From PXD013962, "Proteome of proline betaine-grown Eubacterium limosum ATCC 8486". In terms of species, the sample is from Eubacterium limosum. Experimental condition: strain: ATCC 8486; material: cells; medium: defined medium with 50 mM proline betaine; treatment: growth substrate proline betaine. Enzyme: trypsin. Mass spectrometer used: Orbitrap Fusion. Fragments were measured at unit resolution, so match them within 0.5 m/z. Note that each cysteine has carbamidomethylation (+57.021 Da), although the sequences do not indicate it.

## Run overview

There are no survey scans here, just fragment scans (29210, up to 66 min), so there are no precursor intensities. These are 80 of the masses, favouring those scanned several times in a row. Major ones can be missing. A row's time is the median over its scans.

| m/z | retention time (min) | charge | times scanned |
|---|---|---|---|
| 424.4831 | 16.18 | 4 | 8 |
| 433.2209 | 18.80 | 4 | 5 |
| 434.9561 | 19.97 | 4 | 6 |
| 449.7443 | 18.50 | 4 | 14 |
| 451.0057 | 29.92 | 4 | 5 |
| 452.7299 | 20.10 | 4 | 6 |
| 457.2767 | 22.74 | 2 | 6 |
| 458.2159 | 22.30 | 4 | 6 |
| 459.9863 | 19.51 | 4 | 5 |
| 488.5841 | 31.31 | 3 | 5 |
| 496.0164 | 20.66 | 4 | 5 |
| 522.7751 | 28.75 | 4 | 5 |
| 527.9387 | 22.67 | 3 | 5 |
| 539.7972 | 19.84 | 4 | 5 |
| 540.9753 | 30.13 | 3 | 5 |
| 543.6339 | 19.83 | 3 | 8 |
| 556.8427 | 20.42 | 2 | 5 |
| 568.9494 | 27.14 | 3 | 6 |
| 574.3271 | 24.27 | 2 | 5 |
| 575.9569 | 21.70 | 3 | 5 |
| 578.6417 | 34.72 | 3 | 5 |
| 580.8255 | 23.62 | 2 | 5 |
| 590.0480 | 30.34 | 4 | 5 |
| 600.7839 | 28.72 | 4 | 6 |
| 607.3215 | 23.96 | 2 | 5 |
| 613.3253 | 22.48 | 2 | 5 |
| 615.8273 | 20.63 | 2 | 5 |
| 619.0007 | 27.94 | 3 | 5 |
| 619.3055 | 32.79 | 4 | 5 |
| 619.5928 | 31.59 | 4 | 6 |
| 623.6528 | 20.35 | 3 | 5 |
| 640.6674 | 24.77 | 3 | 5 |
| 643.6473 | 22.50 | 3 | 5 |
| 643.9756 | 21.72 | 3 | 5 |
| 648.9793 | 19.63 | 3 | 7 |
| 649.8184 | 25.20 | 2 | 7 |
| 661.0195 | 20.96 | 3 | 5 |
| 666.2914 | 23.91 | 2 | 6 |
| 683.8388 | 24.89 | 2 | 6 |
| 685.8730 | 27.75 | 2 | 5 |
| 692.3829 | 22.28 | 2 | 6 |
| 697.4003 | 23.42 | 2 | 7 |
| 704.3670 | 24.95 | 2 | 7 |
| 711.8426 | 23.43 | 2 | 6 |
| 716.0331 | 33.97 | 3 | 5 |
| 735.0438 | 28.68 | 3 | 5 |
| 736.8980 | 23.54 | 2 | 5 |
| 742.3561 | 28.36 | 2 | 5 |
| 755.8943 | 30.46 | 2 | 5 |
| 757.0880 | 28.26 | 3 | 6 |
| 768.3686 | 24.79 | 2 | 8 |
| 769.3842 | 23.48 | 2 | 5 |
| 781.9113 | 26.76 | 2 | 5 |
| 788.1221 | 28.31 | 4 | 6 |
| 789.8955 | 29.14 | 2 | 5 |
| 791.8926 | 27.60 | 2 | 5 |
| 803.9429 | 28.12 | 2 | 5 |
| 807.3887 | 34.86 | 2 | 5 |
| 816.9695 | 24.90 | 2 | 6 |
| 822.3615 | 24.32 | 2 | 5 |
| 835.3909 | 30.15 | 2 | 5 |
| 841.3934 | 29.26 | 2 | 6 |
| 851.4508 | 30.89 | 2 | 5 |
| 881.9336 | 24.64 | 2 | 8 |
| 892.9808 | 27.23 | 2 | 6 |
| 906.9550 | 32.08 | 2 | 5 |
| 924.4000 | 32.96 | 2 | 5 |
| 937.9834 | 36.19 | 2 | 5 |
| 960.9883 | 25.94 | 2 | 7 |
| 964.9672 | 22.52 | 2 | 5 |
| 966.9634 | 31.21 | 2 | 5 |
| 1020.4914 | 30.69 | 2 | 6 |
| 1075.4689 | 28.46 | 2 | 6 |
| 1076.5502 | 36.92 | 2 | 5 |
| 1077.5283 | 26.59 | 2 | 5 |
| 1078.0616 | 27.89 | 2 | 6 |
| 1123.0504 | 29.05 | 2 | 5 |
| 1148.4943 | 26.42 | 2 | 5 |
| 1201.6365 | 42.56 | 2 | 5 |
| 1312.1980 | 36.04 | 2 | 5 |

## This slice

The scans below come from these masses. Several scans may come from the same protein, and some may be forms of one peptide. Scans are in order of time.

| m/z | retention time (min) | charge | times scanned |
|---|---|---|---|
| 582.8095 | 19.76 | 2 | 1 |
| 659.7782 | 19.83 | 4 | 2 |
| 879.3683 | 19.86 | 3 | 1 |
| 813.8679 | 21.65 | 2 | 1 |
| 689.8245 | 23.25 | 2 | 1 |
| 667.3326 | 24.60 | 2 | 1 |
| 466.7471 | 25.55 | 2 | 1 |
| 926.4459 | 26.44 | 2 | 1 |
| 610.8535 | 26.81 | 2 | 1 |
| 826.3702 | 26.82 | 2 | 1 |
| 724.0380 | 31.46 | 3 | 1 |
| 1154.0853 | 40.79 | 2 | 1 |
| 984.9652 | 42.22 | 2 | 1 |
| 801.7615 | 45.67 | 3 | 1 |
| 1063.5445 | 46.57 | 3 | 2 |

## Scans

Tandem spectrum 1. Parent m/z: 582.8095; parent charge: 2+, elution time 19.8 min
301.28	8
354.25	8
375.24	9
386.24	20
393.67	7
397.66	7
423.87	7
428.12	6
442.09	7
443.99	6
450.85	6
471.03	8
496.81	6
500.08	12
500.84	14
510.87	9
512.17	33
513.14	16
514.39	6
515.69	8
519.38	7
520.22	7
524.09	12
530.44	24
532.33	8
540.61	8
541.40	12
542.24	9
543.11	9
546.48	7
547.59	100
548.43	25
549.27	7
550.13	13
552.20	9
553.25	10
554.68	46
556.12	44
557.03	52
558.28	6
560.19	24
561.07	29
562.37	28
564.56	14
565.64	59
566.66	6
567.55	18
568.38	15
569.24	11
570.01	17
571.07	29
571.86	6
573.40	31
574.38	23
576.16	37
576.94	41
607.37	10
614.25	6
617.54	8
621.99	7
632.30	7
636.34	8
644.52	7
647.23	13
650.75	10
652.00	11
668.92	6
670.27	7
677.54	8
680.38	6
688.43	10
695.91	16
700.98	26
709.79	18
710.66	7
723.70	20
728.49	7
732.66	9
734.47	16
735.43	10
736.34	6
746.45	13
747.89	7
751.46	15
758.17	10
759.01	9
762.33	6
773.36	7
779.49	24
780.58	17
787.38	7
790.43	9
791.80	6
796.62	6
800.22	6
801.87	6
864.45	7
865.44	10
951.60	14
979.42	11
Peak identities:
y9^2+	554.68
parent-H2O^2+	573.40
y6	779.49
b4	386.24
y8	951.60
b7	790.43
y3	375.24
b7-NH3	773.36
b5	514.39
Possible peptides:
#1 GRGDQYITVR (fairly high, 90%)
Protein: Chaperone protein DnaJ (dnaJ, A0AAC9QTW9)

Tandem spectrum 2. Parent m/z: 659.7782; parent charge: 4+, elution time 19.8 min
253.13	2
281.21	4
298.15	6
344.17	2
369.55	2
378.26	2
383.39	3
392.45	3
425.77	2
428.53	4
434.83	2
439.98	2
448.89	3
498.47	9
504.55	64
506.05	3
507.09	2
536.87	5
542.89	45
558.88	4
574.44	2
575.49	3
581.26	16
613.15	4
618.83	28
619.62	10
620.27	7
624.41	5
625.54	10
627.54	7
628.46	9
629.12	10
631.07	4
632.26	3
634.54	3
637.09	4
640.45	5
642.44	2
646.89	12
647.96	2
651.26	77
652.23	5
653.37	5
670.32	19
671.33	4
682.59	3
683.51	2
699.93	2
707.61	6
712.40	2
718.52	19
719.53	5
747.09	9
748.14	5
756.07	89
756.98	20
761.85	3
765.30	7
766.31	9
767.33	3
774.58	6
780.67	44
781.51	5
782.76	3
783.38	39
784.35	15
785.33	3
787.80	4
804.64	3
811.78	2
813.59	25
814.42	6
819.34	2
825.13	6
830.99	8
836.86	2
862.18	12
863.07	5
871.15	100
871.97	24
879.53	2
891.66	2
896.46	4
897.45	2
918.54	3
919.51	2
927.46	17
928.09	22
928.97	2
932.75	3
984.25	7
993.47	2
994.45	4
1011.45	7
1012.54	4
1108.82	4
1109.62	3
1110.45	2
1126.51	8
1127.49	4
Peak identities:
y15^2+	871.15
y13^2+	756.07
y13^3+	504.55
y14^3+	542.89
y21^3+	780.67
b7	783.38
y14^2+	813.59
b6	670.32
y7	718.52
y16^2+	927.46
y15^3+	581.26
b7 isotope	784.35
y15-H2O^2+	862.18
y13-H2O^2+	747.09
b10	1126.51
b22^3+	830.99
b9	1011.45
b2	298.15
y7 isotope	719.53
b10 isotope	1127.49
b9 isotope	1012.54
b8	896.46
b6 isotope	671.33
y5	574.44
b8 isotope	897.45
Possible peptides:
#1 CHGEGEIIDDPCHTCHGSGIQEK (high, 99%)
Protein: Chaperone protein DnaJ (dnaJ, A0AAC9QTW9)

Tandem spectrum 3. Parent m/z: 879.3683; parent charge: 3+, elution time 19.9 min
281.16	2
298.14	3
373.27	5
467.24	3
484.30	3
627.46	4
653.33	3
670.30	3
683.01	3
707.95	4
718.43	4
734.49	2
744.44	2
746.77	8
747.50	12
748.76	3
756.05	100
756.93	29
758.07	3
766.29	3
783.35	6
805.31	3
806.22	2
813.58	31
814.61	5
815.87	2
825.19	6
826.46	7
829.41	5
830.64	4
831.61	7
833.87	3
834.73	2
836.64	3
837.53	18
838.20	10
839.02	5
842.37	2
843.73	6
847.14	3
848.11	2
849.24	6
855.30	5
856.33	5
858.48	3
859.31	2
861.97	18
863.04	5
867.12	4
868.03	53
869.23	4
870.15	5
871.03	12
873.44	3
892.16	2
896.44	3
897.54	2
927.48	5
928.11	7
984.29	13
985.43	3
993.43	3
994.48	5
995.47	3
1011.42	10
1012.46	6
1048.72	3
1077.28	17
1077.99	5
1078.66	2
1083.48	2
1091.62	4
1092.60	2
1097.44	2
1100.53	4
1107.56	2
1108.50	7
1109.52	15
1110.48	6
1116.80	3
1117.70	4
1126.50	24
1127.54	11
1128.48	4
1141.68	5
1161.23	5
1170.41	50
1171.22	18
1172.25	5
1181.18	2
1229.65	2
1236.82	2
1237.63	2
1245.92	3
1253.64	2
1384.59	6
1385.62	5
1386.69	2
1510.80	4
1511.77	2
The same neutral mass as scan 2, at another charge and at about the same time. Recurring here: scan 2's b7, b8, b9, b10, y13^2+, y14^2+, y15^2+ and y16^2+.
Peak identities:
y13^2+	756.05
y21^2+	1170.41
y14^2+	813.58
b10	1126.50
y8-H2O	837.53
y15-H2O^2+	861.97
y19^2+	1077.28
b10-NH3	1109.52
y17^2+	984.29
y15^2+	871.03
b10 isotope	1127.54
b9	1011.42
y13-H2O^2+	746.77
b10-NH3 isotope	1110.48
b9 isotope	1012.46
b7	783.35
y8	855.30
y16^2+	927.48
y20^2+	1141.68
y13	1510.80
y11^2+	627.46
b2	298.14
b9-H2O	993.43
b6	670.30
b8	896.44
b4	484.30
y11	1253.64
y13 isotope	1511.77
Possible peptides:
#1 CHGEGEIIDDPCHTCHGSGIQEK (high, 99%)
Protein: Chaperone protein DnaJ (dnaJ, A0AAC9QTW9)

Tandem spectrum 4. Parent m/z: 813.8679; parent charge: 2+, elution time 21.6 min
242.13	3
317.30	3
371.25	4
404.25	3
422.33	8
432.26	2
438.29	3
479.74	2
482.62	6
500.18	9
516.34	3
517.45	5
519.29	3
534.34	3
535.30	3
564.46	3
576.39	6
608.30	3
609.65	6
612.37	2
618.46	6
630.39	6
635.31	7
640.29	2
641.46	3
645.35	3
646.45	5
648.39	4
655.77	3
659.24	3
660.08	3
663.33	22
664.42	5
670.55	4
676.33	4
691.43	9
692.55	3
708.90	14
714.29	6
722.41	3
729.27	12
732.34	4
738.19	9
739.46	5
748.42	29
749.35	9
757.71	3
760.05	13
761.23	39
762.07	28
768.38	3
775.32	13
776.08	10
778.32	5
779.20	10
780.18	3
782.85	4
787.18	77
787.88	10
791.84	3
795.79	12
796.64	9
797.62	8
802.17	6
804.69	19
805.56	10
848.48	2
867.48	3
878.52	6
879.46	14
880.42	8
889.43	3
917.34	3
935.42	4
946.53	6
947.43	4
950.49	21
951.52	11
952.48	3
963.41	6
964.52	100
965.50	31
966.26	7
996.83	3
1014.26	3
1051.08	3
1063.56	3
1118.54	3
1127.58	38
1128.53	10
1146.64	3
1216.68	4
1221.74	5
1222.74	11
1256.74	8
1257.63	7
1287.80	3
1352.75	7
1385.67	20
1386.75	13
Peak identities:
y9	964.52
y10	1127.58
y9 isotope	965.50
y13-H2O^2+	748.42
b5	663.33
y12	1385.67
parent-H2O^2+	804.69
y12 isotope	1386.75
y10 isotope	1128.53
b4	500.18
y11	1256.74
y11 isotope	1257.63
b12	1352.75
a5	635.31
b5-NH3	646.45
b3	371.25
a6	732.34
b10	1118.54
b7	889.43
y8	867.48
b5-H2O	645.35
y3	438.29
b2	242.13
Possible peptides:
#1 LQEEYPEGGDAYQK (high, 99%)
Protein: Uncharacterized protein (PTZ04_21255, A0ABT5UVT5)

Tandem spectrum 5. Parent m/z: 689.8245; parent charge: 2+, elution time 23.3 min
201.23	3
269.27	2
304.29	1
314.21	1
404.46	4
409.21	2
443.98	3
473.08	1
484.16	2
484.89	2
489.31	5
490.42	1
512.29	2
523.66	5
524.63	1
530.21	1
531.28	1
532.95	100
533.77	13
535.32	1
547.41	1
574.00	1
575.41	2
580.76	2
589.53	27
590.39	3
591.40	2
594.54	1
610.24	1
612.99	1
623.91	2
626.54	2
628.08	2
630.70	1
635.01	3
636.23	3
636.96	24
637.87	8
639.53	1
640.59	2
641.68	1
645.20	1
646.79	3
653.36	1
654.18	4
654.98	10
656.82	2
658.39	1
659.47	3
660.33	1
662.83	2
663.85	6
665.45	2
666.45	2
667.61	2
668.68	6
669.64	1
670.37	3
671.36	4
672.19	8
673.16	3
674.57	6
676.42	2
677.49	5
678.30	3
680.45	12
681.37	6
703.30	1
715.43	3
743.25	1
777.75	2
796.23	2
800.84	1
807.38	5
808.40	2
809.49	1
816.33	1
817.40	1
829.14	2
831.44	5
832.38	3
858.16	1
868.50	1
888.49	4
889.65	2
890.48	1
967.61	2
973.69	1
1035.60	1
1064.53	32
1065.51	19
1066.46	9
Peak identities:
y8^2+	532.95
y8	1064.53
y9^2+	589.53
y10-H2O^2+	636.96
y8 isotope	1065.51
parent-H2O^2+	680.45
y6	807.38
b2	201.23
y5	670.37
y7^2+	484.16
y6 isotope	808.40
Possible peptides:
#1 SLLPCHCTSFR at M+1 (high, 99%)
Protein: MBL fold metallo-hydrolase (B2M23_17565, A0AAC9QX49)

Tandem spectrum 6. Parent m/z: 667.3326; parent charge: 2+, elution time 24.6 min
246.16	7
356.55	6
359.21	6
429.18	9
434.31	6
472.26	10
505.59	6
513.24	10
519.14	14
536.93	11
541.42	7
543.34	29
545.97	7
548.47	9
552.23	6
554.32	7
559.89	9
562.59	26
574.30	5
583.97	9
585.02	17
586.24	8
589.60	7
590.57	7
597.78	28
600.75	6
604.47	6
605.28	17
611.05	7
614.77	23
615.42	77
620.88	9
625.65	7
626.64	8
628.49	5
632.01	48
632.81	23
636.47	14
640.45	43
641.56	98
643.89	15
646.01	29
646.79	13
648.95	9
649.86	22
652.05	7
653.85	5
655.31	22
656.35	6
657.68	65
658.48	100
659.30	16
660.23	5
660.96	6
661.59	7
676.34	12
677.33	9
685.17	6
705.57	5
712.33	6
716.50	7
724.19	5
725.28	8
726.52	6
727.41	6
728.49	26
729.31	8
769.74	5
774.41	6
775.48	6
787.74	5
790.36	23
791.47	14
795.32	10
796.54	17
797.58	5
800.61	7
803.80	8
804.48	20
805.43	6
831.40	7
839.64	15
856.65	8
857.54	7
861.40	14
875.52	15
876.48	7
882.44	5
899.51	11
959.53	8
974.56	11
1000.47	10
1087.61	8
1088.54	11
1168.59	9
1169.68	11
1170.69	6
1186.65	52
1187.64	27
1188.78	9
Peak identities:
parent-H2O^2+	657.68
b12	1186.65
b6-NH3	640.45
b5	543.34
b12 isotope	1187.64
b7	728.49
y8	790.36
y6	605.28
y9	861.40
y8 isotope	791.47
y7	676.34
b9	899.51
y11-NH3	1088.54
y10	974.56
b12-NH3	1169.68
b10	1000.47
b4	472.26
y5	548.47
b12-H2O	1168.59
b11	1087.61
b7 isotope	729.31
y2	246.16
b3	359.21
y4	434.31
b12-NH3 isotope	1170.69
b9-NH3	882.44
Possible peptides:
#1 QVMLANAGNTSVQ at M+1 (high, 98%)
Protein: Uncharacterized protein (B2M23_14940, A0AAC9QW68)

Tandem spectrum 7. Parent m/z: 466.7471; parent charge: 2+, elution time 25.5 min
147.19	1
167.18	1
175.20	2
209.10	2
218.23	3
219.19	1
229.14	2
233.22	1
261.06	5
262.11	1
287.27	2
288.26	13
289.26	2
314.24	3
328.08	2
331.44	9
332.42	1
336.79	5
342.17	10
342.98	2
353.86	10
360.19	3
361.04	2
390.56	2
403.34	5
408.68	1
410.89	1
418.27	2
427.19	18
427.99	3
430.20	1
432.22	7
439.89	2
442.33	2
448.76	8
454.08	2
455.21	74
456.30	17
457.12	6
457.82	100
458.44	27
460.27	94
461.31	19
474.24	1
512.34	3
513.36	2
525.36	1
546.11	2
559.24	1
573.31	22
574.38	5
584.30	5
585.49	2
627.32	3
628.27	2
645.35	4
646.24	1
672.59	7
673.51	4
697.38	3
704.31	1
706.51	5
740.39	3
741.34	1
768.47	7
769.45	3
Peak identities:
parent-H2O^2+	457.82
y4	460.27
b4-H2O	455.21
y5	573.31
y4 isotope	461.31
b4-H2O isotope	456.30
y2	288.26
b3-H2O	342.17
y6	672.59
b2	261.06
y6^2+	336.79
y3	403.34
y5 isotope	574.38
b6	645.35
b6-H2O	627.32
b5-H2O	512.34
b3	360.19
b7-H2O	740.39
b7-H2O isotope	741.34
b6 isotope	646.24
Possible peptides:
#1 EMVIGDIR (high, 99%)
Protein: Cyclic pyranopterin monophosphate synthase (moaC, A0AAC9QUT0)

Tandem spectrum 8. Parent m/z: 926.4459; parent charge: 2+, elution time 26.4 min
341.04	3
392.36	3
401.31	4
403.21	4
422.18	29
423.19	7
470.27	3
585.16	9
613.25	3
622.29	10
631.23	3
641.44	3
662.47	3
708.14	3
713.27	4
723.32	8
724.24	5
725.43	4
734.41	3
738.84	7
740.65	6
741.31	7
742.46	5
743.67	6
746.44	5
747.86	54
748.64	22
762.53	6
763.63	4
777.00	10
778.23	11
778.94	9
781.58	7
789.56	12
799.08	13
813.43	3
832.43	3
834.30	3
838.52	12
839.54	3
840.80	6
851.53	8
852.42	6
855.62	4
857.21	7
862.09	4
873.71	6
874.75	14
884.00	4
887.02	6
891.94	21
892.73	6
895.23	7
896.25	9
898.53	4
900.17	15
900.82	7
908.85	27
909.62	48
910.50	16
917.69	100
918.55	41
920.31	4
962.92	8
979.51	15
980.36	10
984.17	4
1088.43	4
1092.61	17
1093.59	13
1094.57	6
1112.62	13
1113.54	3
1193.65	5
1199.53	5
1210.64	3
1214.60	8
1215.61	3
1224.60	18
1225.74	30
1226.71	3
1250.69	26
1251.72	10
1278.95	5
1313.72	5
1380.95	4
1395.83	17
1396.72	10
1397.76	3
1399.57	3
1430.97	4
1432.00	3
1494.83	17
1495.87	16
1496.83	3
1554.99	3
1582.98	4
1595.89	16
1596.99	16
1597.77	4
Peak identities:
parent-H2O^2+	917.69
y13^2+	747.86
y3	422.18
y11	1250.69
y13	1494.83
y9	1092.61
y14	1595.89
y14 isotope	1596.99
y13 isotope	1495.87
y8	979.51
y9 isotope	1093.59
b10-NH3	1112.62
y14-H2O^2+	789.56
y8 isotope	980.36
y11 isotope	1251.72
y5	622.29
y6	723.32
y7	851.53
y3 isotope	423.19
y10	1193.65
y6 isotope	724.24
b12-H2O	1313.72
b10-NH3 isotope	1113.54
b6-H2O	641.44
Possible peptides:
#1 QQTPFGTIQQTTVCDK (high, 99%)
Protein: Chaperone protein DnaJ (dnaJ, A0AAC9QTW9)

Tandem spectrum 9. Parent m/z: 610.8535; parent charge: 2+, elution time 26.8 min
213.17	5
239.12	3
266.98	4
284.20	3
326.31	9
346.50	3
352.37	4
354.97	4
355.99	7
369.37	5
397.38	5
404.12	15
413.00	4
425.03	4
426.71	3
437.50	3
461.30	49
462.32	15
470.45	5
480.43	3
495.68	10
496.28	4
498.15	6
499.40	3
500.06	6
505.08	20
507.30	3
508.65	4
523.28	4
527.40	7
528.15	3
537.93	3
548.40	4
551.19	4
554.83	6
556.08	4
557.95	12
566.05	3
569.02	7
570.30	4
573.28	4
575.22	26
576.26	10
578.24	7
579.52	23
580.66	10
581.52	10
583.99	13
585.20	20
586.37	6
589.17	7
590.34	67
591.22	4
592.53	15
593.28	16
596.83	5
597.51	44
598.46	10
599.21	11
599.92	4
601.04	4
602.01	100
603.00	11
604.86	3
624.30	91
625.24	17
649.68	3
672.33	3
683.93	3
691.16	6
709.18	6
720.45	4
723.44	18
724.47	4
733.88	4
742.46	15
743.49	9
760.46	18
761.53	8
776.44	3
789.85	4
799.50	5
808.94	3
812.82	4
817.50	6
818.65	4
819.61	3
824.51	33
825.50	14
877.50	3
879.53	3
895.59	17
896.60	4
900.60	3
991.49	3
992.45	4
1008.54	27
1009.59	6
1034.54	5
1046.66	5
Peak identities:
parent-H2O^2+	602.01
y5	624.30
y4	461.30
b6	597.51
y7	824.51
y9	1008.54
b6-H2O	579.52
y9^2+	505.08
y6	723.44
b7	760.46
y5 isotope	625.24
y8	895.59
y4 isotope	462.32
b7-H2O	742.46
y7 isotope	825.50
b6-H2O isotope	580.66
b6 isotope	598.46
b7-H2O isotope	743.49
b3	326.31
b7 isotope	761.53
b8	817.50
y9 isotope	1009.59
b8-H2O	799.50
b2	213.17
a4	369.37
b10	1046.66
b4	397.38
y6 isotope	724.47
y8 isotope	896.60
b5-H2O	480.43
b9-H2O	900.60
y8-H2O	877.50
Possible peptides:
#1 LVLATVYGTQR (high, 99%)
Protein: TetR/AcrR family transcriptional regulator (PTZ04_08945, A0ABT5UN81)

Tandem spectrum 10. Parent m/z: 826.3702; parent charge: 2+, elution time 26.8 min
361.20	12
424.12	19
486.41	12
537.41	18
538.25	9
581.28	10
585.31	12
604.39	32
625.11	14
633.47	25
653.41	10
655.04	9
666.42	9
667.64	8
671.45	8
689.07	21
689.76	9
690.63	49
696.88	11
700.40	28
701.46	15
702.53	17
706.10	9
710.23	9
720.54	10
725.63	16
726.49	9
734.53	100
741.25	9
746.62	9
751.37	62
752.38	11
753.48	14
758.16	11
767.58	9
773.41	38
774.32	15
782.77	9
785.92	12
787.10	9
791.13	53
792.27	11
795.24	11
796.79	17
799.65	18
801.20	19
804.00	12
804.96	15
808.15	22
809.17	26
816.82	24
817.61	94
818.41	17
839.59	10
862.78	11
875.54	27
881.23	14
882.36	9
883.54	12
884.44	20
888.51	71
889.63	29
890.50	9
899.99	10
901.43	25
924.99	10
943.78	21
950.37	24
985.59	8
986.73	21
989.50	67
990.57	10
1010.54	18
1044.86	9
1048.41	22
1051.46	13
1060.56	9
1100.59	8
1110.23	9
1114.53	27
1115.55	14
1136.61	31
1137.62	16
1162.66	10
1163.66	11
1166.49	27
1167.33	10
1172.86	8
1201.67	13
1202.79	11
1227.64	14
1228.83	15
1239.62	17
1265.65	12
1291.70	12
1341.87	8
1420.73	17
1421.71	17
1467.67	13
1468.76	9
Peak identities:
y12^2+	734.53
parent-H2O^2+	817.61
y7	888.51
y8	989.50
y6	751.37
y13^2+	791.13
y11^2+	690.63
y5	604.39
y9	1136.61
y7 isotope	889.63
b8	901.43
y10^2+	633.47
b12	1420.73
b12 isotope	1421.71
y9 isotope	1137.62
y12	1467.67
y10	1265.65
b11	1291.70
y3	361.20
y6 isotope	752.38
y8 isotope	990.57
b10	1162.66
y12 isotope	1468.76
Possible peptides:
#1 AISDEFTHFNEEGR (high, 99%)
Protein: Cyclic pyranopterin monophosphate synthase (moaC, A0AAC9QUT0)

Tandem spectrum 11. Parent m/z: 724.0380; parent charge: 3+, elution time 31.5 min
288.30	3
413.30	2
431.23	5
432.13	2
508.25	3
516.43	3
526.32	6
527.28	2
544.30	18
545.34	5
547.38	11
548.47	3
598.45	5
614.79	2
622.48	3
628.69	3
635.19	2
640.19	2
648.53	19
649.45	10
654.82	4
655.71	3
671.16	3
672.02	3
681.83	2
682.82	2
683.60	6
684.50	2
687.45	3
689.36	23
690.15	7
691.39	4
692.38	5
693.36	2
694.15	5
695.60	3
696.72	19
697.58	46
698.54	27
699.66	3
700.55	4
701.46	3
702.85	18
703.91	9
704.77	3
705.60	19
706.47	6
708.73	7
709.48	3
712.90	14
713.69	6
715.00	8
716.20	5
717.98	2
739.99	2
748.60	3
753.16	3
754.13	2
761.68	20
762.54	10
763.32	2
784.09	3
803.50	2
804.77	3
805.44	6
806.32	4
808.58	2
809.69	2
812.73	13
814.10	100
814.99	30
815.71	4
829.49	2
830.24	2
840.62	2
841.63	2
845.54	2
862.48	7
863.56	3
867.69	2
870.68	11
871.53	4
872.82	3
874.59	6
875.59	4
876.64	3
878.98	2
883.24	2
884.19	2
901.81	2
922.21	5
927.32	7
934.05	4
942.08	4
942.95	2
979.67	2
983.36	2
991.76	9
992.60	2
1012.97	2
Peak identities:
y14^2+	814.10
y7	761.68
b12^2+	705.60
b12-H2O^2+	696.72
y6	648.53
b5	544.30
b14^2+	812.73
y5	547.38
y15^2+	870.68
y7 isotope	762.54
y6 isotope	649.45
y17^2+	991.76
y8	874.59
b5 isotope	545.34
y2	288.30
y5 isotope	548.47
Possible peptides:
#1 TSELIPMCHNILITGSDLR (high, 99%)
Protein: Cyclic pyranopterin monophosphate synthase (moaC, A0AAC9QUT0)

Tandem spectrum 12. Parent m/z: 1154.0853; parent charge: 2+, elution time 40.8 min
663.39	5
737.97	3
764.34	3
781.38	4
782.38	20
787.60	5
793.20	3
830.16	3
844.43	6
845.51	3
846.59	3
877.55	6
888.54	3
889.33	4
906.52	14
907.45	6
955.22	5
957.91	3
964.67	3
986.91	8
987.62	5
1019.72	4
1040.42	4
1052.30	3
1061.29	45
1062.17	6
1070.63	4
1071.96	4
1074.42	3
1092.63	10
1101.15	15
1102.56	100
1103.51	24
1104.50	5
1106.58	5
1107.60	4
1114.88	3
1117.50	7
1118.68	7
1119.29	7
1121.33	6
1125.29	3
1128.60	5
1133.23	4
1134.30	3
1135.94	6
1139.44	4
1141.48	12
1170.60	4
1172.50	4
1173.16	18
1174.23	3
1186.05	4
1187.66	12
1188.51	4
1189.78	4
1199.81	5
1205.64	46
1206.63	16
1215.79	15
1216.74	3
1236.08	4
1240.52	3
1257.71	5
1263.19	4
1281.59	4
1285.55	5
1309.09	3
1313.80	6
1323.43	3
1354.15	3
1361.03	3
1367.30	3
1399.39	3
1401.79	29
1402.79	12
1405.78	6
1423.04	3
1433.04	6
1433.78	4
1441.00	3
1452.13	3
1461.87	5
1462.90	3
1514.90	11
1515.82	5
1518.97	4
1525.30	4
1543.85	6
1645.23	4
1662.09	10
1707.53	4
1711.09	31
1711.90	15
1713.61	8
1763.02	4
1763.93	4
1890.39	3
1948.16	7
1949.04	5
Peak identities:
y9	1102.56
b11	1205.64
y18^2+	1061.29
y12	1401.79
y9 isotope	1103.51
b11 isotope	1206.63
y10	1215.79
b8	906.52
b11-H2O	1187.66
y12 isotope	1402.79
y13	1514.90
y14	1662.09
b10	1092.63
y7	877.55
b8 isotope	907.45
b14	1543.85
y8-H2O	987.62
y5	663.39
y13 isotope	1515.82
y15	1763.02
y15 isotope	1763.93
b11-H2O isotope	1188.51
y10 isotope	1216.74
y6	764.34
b8-H2O	888.54
Possible peptides:
#1 VSPNFTFLGEIPQLTDFEPR (high, 99%)
Protein: MBL fold metallo-hydrolase (B2M23_17565, A0AAC9QX49)

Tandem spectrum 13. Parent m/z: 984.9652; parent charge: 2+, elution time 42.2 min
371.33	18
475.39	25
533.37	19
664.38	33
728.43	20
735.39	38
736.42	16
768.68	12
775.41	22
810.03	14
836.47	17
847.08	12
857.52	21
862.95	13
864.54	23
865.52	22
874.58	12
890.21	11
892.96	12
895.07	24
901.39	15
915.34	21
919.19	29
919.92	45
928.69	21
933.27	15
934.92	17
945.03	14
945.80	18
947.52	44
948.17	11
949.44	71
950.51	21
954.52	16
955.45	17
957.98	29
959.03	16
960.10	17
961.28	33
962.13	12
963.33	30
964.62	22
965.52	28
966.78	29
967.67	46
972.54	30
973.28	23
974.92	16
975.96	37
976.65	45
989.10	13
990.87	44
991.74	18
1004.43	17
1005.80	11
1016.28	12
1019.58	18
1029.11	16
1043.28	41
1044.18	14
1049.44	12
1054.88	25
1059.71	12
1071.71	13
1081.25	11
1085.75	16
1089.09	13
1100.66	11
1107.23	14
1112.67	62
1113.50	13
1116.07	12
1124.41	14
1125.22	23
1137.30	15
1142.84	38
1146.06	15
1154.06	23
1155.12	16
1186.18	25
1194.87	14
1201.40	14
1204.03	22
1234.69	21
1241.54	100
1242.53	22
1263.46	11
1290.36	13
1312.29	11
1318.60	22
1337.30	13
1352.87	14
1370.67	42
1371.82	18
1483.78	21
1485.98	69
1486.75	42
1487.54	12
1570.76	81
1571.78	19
Peak identities:
y10	1241.54
y13	1570.76
y9	1112.67
y16^2+	919.92
y11	1370.67
y6	735.39
parent-H2O^2+	975.96
y5	664.38
y8	965.52
y7	864.54
y10 isotope	1242.53
y12	1483.78
b8	857.52
b11	1234.69
b7	728.43
y13 isotope	1571.78
y4	533.37
y11 isotope	1371.82
a4	371.33
b9	1004.43
y6 isotope	736.42
y9 isotope	1113.50
Possible peptides:
#1 MPGLSLEEFTEAMNMLR (high, 99%)
Protein: Uncharacterized protein (B2M23_14940, A0AAC9QW68)

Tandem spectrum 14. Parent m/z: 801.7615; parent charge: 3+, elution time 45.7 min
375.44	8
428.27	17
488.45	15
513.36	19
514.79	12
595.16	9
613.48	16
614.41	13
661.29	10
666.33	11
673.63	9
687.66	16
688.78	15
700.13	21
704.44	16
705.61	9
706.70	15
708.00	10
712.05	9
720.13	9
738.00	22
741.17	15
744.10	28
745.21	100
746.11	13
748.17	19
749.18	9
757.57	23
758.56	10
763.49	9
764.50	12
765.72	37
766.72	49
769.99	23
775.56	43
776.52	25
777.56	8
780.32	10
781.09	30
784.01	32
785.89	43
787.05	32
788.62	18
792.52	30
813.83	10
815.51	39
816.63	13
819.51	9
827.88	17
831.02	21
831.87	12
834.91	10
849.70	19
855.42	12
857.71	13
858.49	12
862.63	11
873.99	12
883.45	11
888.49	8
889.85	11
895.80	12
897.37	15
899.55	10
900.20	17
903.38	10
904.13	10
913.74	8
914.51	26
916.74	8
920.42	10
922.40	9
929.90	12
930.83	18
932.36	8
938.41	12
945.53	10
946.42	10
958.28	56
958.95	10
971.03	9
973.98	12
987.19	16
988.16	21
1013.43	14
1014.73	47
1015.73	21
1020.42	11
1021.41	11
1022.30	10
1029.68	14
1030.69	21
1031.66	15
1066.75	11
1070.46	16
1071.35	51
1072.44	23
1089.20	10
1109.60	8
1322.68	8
Peak identities: no assignments
Possible peptides: none found

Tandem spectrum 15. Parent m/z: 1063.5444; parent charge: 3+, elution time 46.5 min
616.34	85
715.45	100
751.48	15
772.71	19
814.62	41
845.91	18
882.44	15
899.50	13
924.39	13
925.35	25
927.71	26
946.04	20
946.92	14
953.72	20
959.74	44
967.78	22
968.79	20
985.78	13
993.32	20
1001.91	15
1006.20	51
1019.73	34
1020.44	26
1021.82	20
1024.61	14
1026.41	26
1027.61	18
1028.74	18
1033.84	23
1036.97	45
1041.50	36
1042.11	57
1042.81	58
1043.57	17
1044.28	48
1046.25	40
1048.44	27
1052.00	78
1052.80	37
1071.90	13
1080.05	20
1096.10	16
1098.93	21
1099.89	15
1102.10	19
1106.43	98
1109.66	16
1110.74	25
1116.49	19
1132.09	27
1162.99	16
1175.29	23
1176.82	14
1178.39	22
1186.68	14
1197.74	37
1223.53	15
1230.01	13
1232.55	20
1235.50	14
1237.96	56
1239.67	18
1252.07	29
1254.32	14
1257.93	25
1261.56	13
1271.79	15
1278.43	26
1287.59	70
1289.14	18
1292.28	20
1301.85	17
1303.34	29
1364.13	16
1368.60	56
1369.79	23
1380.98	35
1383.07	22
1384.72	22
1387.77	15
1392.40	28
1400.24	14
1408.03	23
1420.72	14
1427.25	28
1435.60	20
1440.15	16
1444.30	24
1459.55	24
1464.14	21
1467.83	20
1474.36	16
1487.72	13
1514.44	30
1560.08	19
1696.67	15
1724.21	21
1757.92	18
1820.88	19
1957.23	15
Peak identities:
y7	715.45
b9	1106.43
y6	616.34
b24^2+	1287.59
y21^2+	1042.11
y14	1368.60
b23^2+	1237.96
y8	814.62
y9	927.71
y14 isotope	1369.79
y22^2+	1098.93
b8	993.32
b16	1820.88
y11-H2O	1109.66
b6	751.48
Possible peptides:
#1 EEDDVYLEIPVTFAQAALGAELVVPTVDGK (fairly high, 90%)
Protein: Chaperone protein DnaJ (dnaJ, A0AAC9QTW9)

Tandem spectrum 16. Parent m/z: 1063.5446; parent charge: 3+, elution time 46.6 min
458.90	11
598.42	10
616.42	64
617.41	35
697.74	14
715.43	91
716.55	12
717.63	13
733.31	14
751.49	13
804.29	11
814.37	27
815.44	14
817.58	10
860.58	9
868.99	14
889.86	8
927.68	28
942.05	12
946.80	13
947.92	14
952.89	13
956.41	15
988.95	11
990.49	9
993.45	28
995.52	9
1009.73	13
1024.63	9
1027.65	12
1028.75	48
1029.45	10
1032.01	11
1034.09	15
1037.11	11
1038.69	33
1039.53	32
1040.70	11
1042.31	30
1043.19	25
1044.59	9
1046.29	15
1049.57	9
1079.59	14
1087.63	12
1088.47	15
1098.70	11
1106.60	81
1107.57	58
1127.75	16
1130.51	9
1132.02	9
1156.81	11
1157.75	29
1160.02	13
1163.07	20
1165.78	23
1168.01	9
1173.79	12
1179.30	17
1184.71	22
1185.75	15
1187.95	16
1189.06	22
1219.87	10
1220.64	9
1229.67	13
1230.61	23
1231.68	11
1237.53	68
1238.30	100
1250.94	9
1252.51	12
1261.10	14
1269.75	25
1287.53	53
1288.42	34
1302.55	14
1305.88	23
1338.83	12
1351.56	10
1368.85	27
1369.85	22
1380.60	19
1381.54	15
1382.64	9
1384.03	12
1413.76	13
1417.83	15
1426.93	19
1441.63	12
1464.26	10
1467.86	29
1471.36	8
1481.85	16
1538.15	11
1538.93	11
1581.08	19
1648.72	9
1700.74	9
Same precursor as scan 15 and at about the same time. Recurring here: that scan's b23^2+, b24^2+, y6, y7, y9, y14, y21^2+ and y22^2+.
Peak identities:
y7	715.43
b9	1106.60
b23^2+	1237.53
y6	616.42
b9 isotope	1107.57
b24^2+	1287.53
y10-H2O	1038.69
y21^2+	1042.31
y9	927.68
b8	993.45
y14	1368.85
y12	1184.71
y14 isotope	1369.85
b27-H2O^2+	1426.93
b22-H2O^2+	1179.30
y11	1127.75
y12 isotope	1185.75
b6-H2O	733.31
b17^2+	946.80
y7 isotope	716.55
y22^2+	1098.70
y24^2+	1219.87
y6-H2O	598.42
Possible peptides:
#1 EEDDVYLEIPVTFAQAALGAELVVPTVDGK (fairly high, 90%)
Protein: Chaperone protein DnaJ (dnaJ, A0AAC9QTW9)

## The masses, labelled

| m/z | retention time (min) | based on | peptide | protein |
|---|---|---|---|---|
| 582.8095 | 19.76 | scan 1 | GRGDQYITVR | dnaJ |
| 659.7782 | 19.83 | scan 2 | CHGEGEIIDDPCHTCHGSGIQEK | dnaJ |
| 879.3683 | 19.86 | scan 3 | CHGEGEIIDDPCHTCHGSGIQEK | dnaJ |
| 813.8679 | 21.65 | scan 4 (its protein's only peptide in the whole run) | LQEEYPEGGDAYQK | Uncharacterized protein (A0ABT5UVT5) (rests on one peptide) |
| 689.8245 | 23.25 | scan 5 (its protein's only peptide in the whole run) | SLLPCHCTSFR at M+1 | MBL fold metallo-hydrolase (A0AAC9QX49) (rests on one peptide) |
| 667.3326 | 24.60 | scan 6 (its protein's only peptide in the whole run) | QVMLANAGNTSVQ at M+1 | Uncharacterized protein (A0AAC9QW68) (rests on one peptide) |
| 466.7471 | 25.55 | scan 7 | EMVIGDIR | moaC |
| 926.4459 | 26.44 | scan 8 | QQTPFGTIQQTTVCDK | dnaJ |
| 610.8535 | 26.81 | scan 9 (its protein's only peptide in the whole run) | LVLATVYGTQR | TetR/AcrR family transcriptional regulator (A0ABT5UN81) (rests on one peptide) |
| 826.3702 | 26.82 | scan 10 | AISDEFTHFNEEGR | moaC |
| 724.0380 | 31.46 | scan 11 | TSELIPMCHNILITGSDLR | moaC |
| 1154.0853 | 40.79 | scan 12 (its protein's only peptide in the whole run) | VSPNFTFLGEIPQLTDFEPR | MBL fold metallo-hydrolase (A0AAC9QX49) (rests on one peptide) |
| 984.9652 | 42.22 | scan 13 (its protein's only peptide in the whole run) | MPGLSLEEFTEAMNMLR | Uncharacterized protein (A0AAC9QW68) (rests on one peptide) |
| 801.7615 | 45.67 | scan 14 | unknown | - |
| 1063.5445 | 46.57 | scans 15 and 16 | EEDDVYLEIPVTFAQAALGAELVVPTVDGK | dnaJ |

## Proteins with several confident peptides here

- Scans 1, 2, 3, 8, 15 and 16: 4 peptides of Chaperone protein DnaJ (dnaJ, A0AAC9QTW9). These scans cover residues 191-229, 280-309 and 338-347 of its 389 residues.
- Scans 5 and 12: 2 peptides of MBL fold metallo-hydrolase (B2M23_17565, A0AAC9QX49). These scans cover residues 129-148 and 237-247 of its 270 residues.
- Scans 6 and 13: 2 peptides of Uncharacterized protein (B2M23_14940, A0AAC9QW68). These scans cover residues 40-69 of its 69 residues.
- Scans 7, 10 and 11: 3 peptides of Cyclic pyranopterin monophosphate synthase (moaC, A0AAC9QUT0). These scans cover residues 2-15, 72-90 and 139-146 of its 165 residues.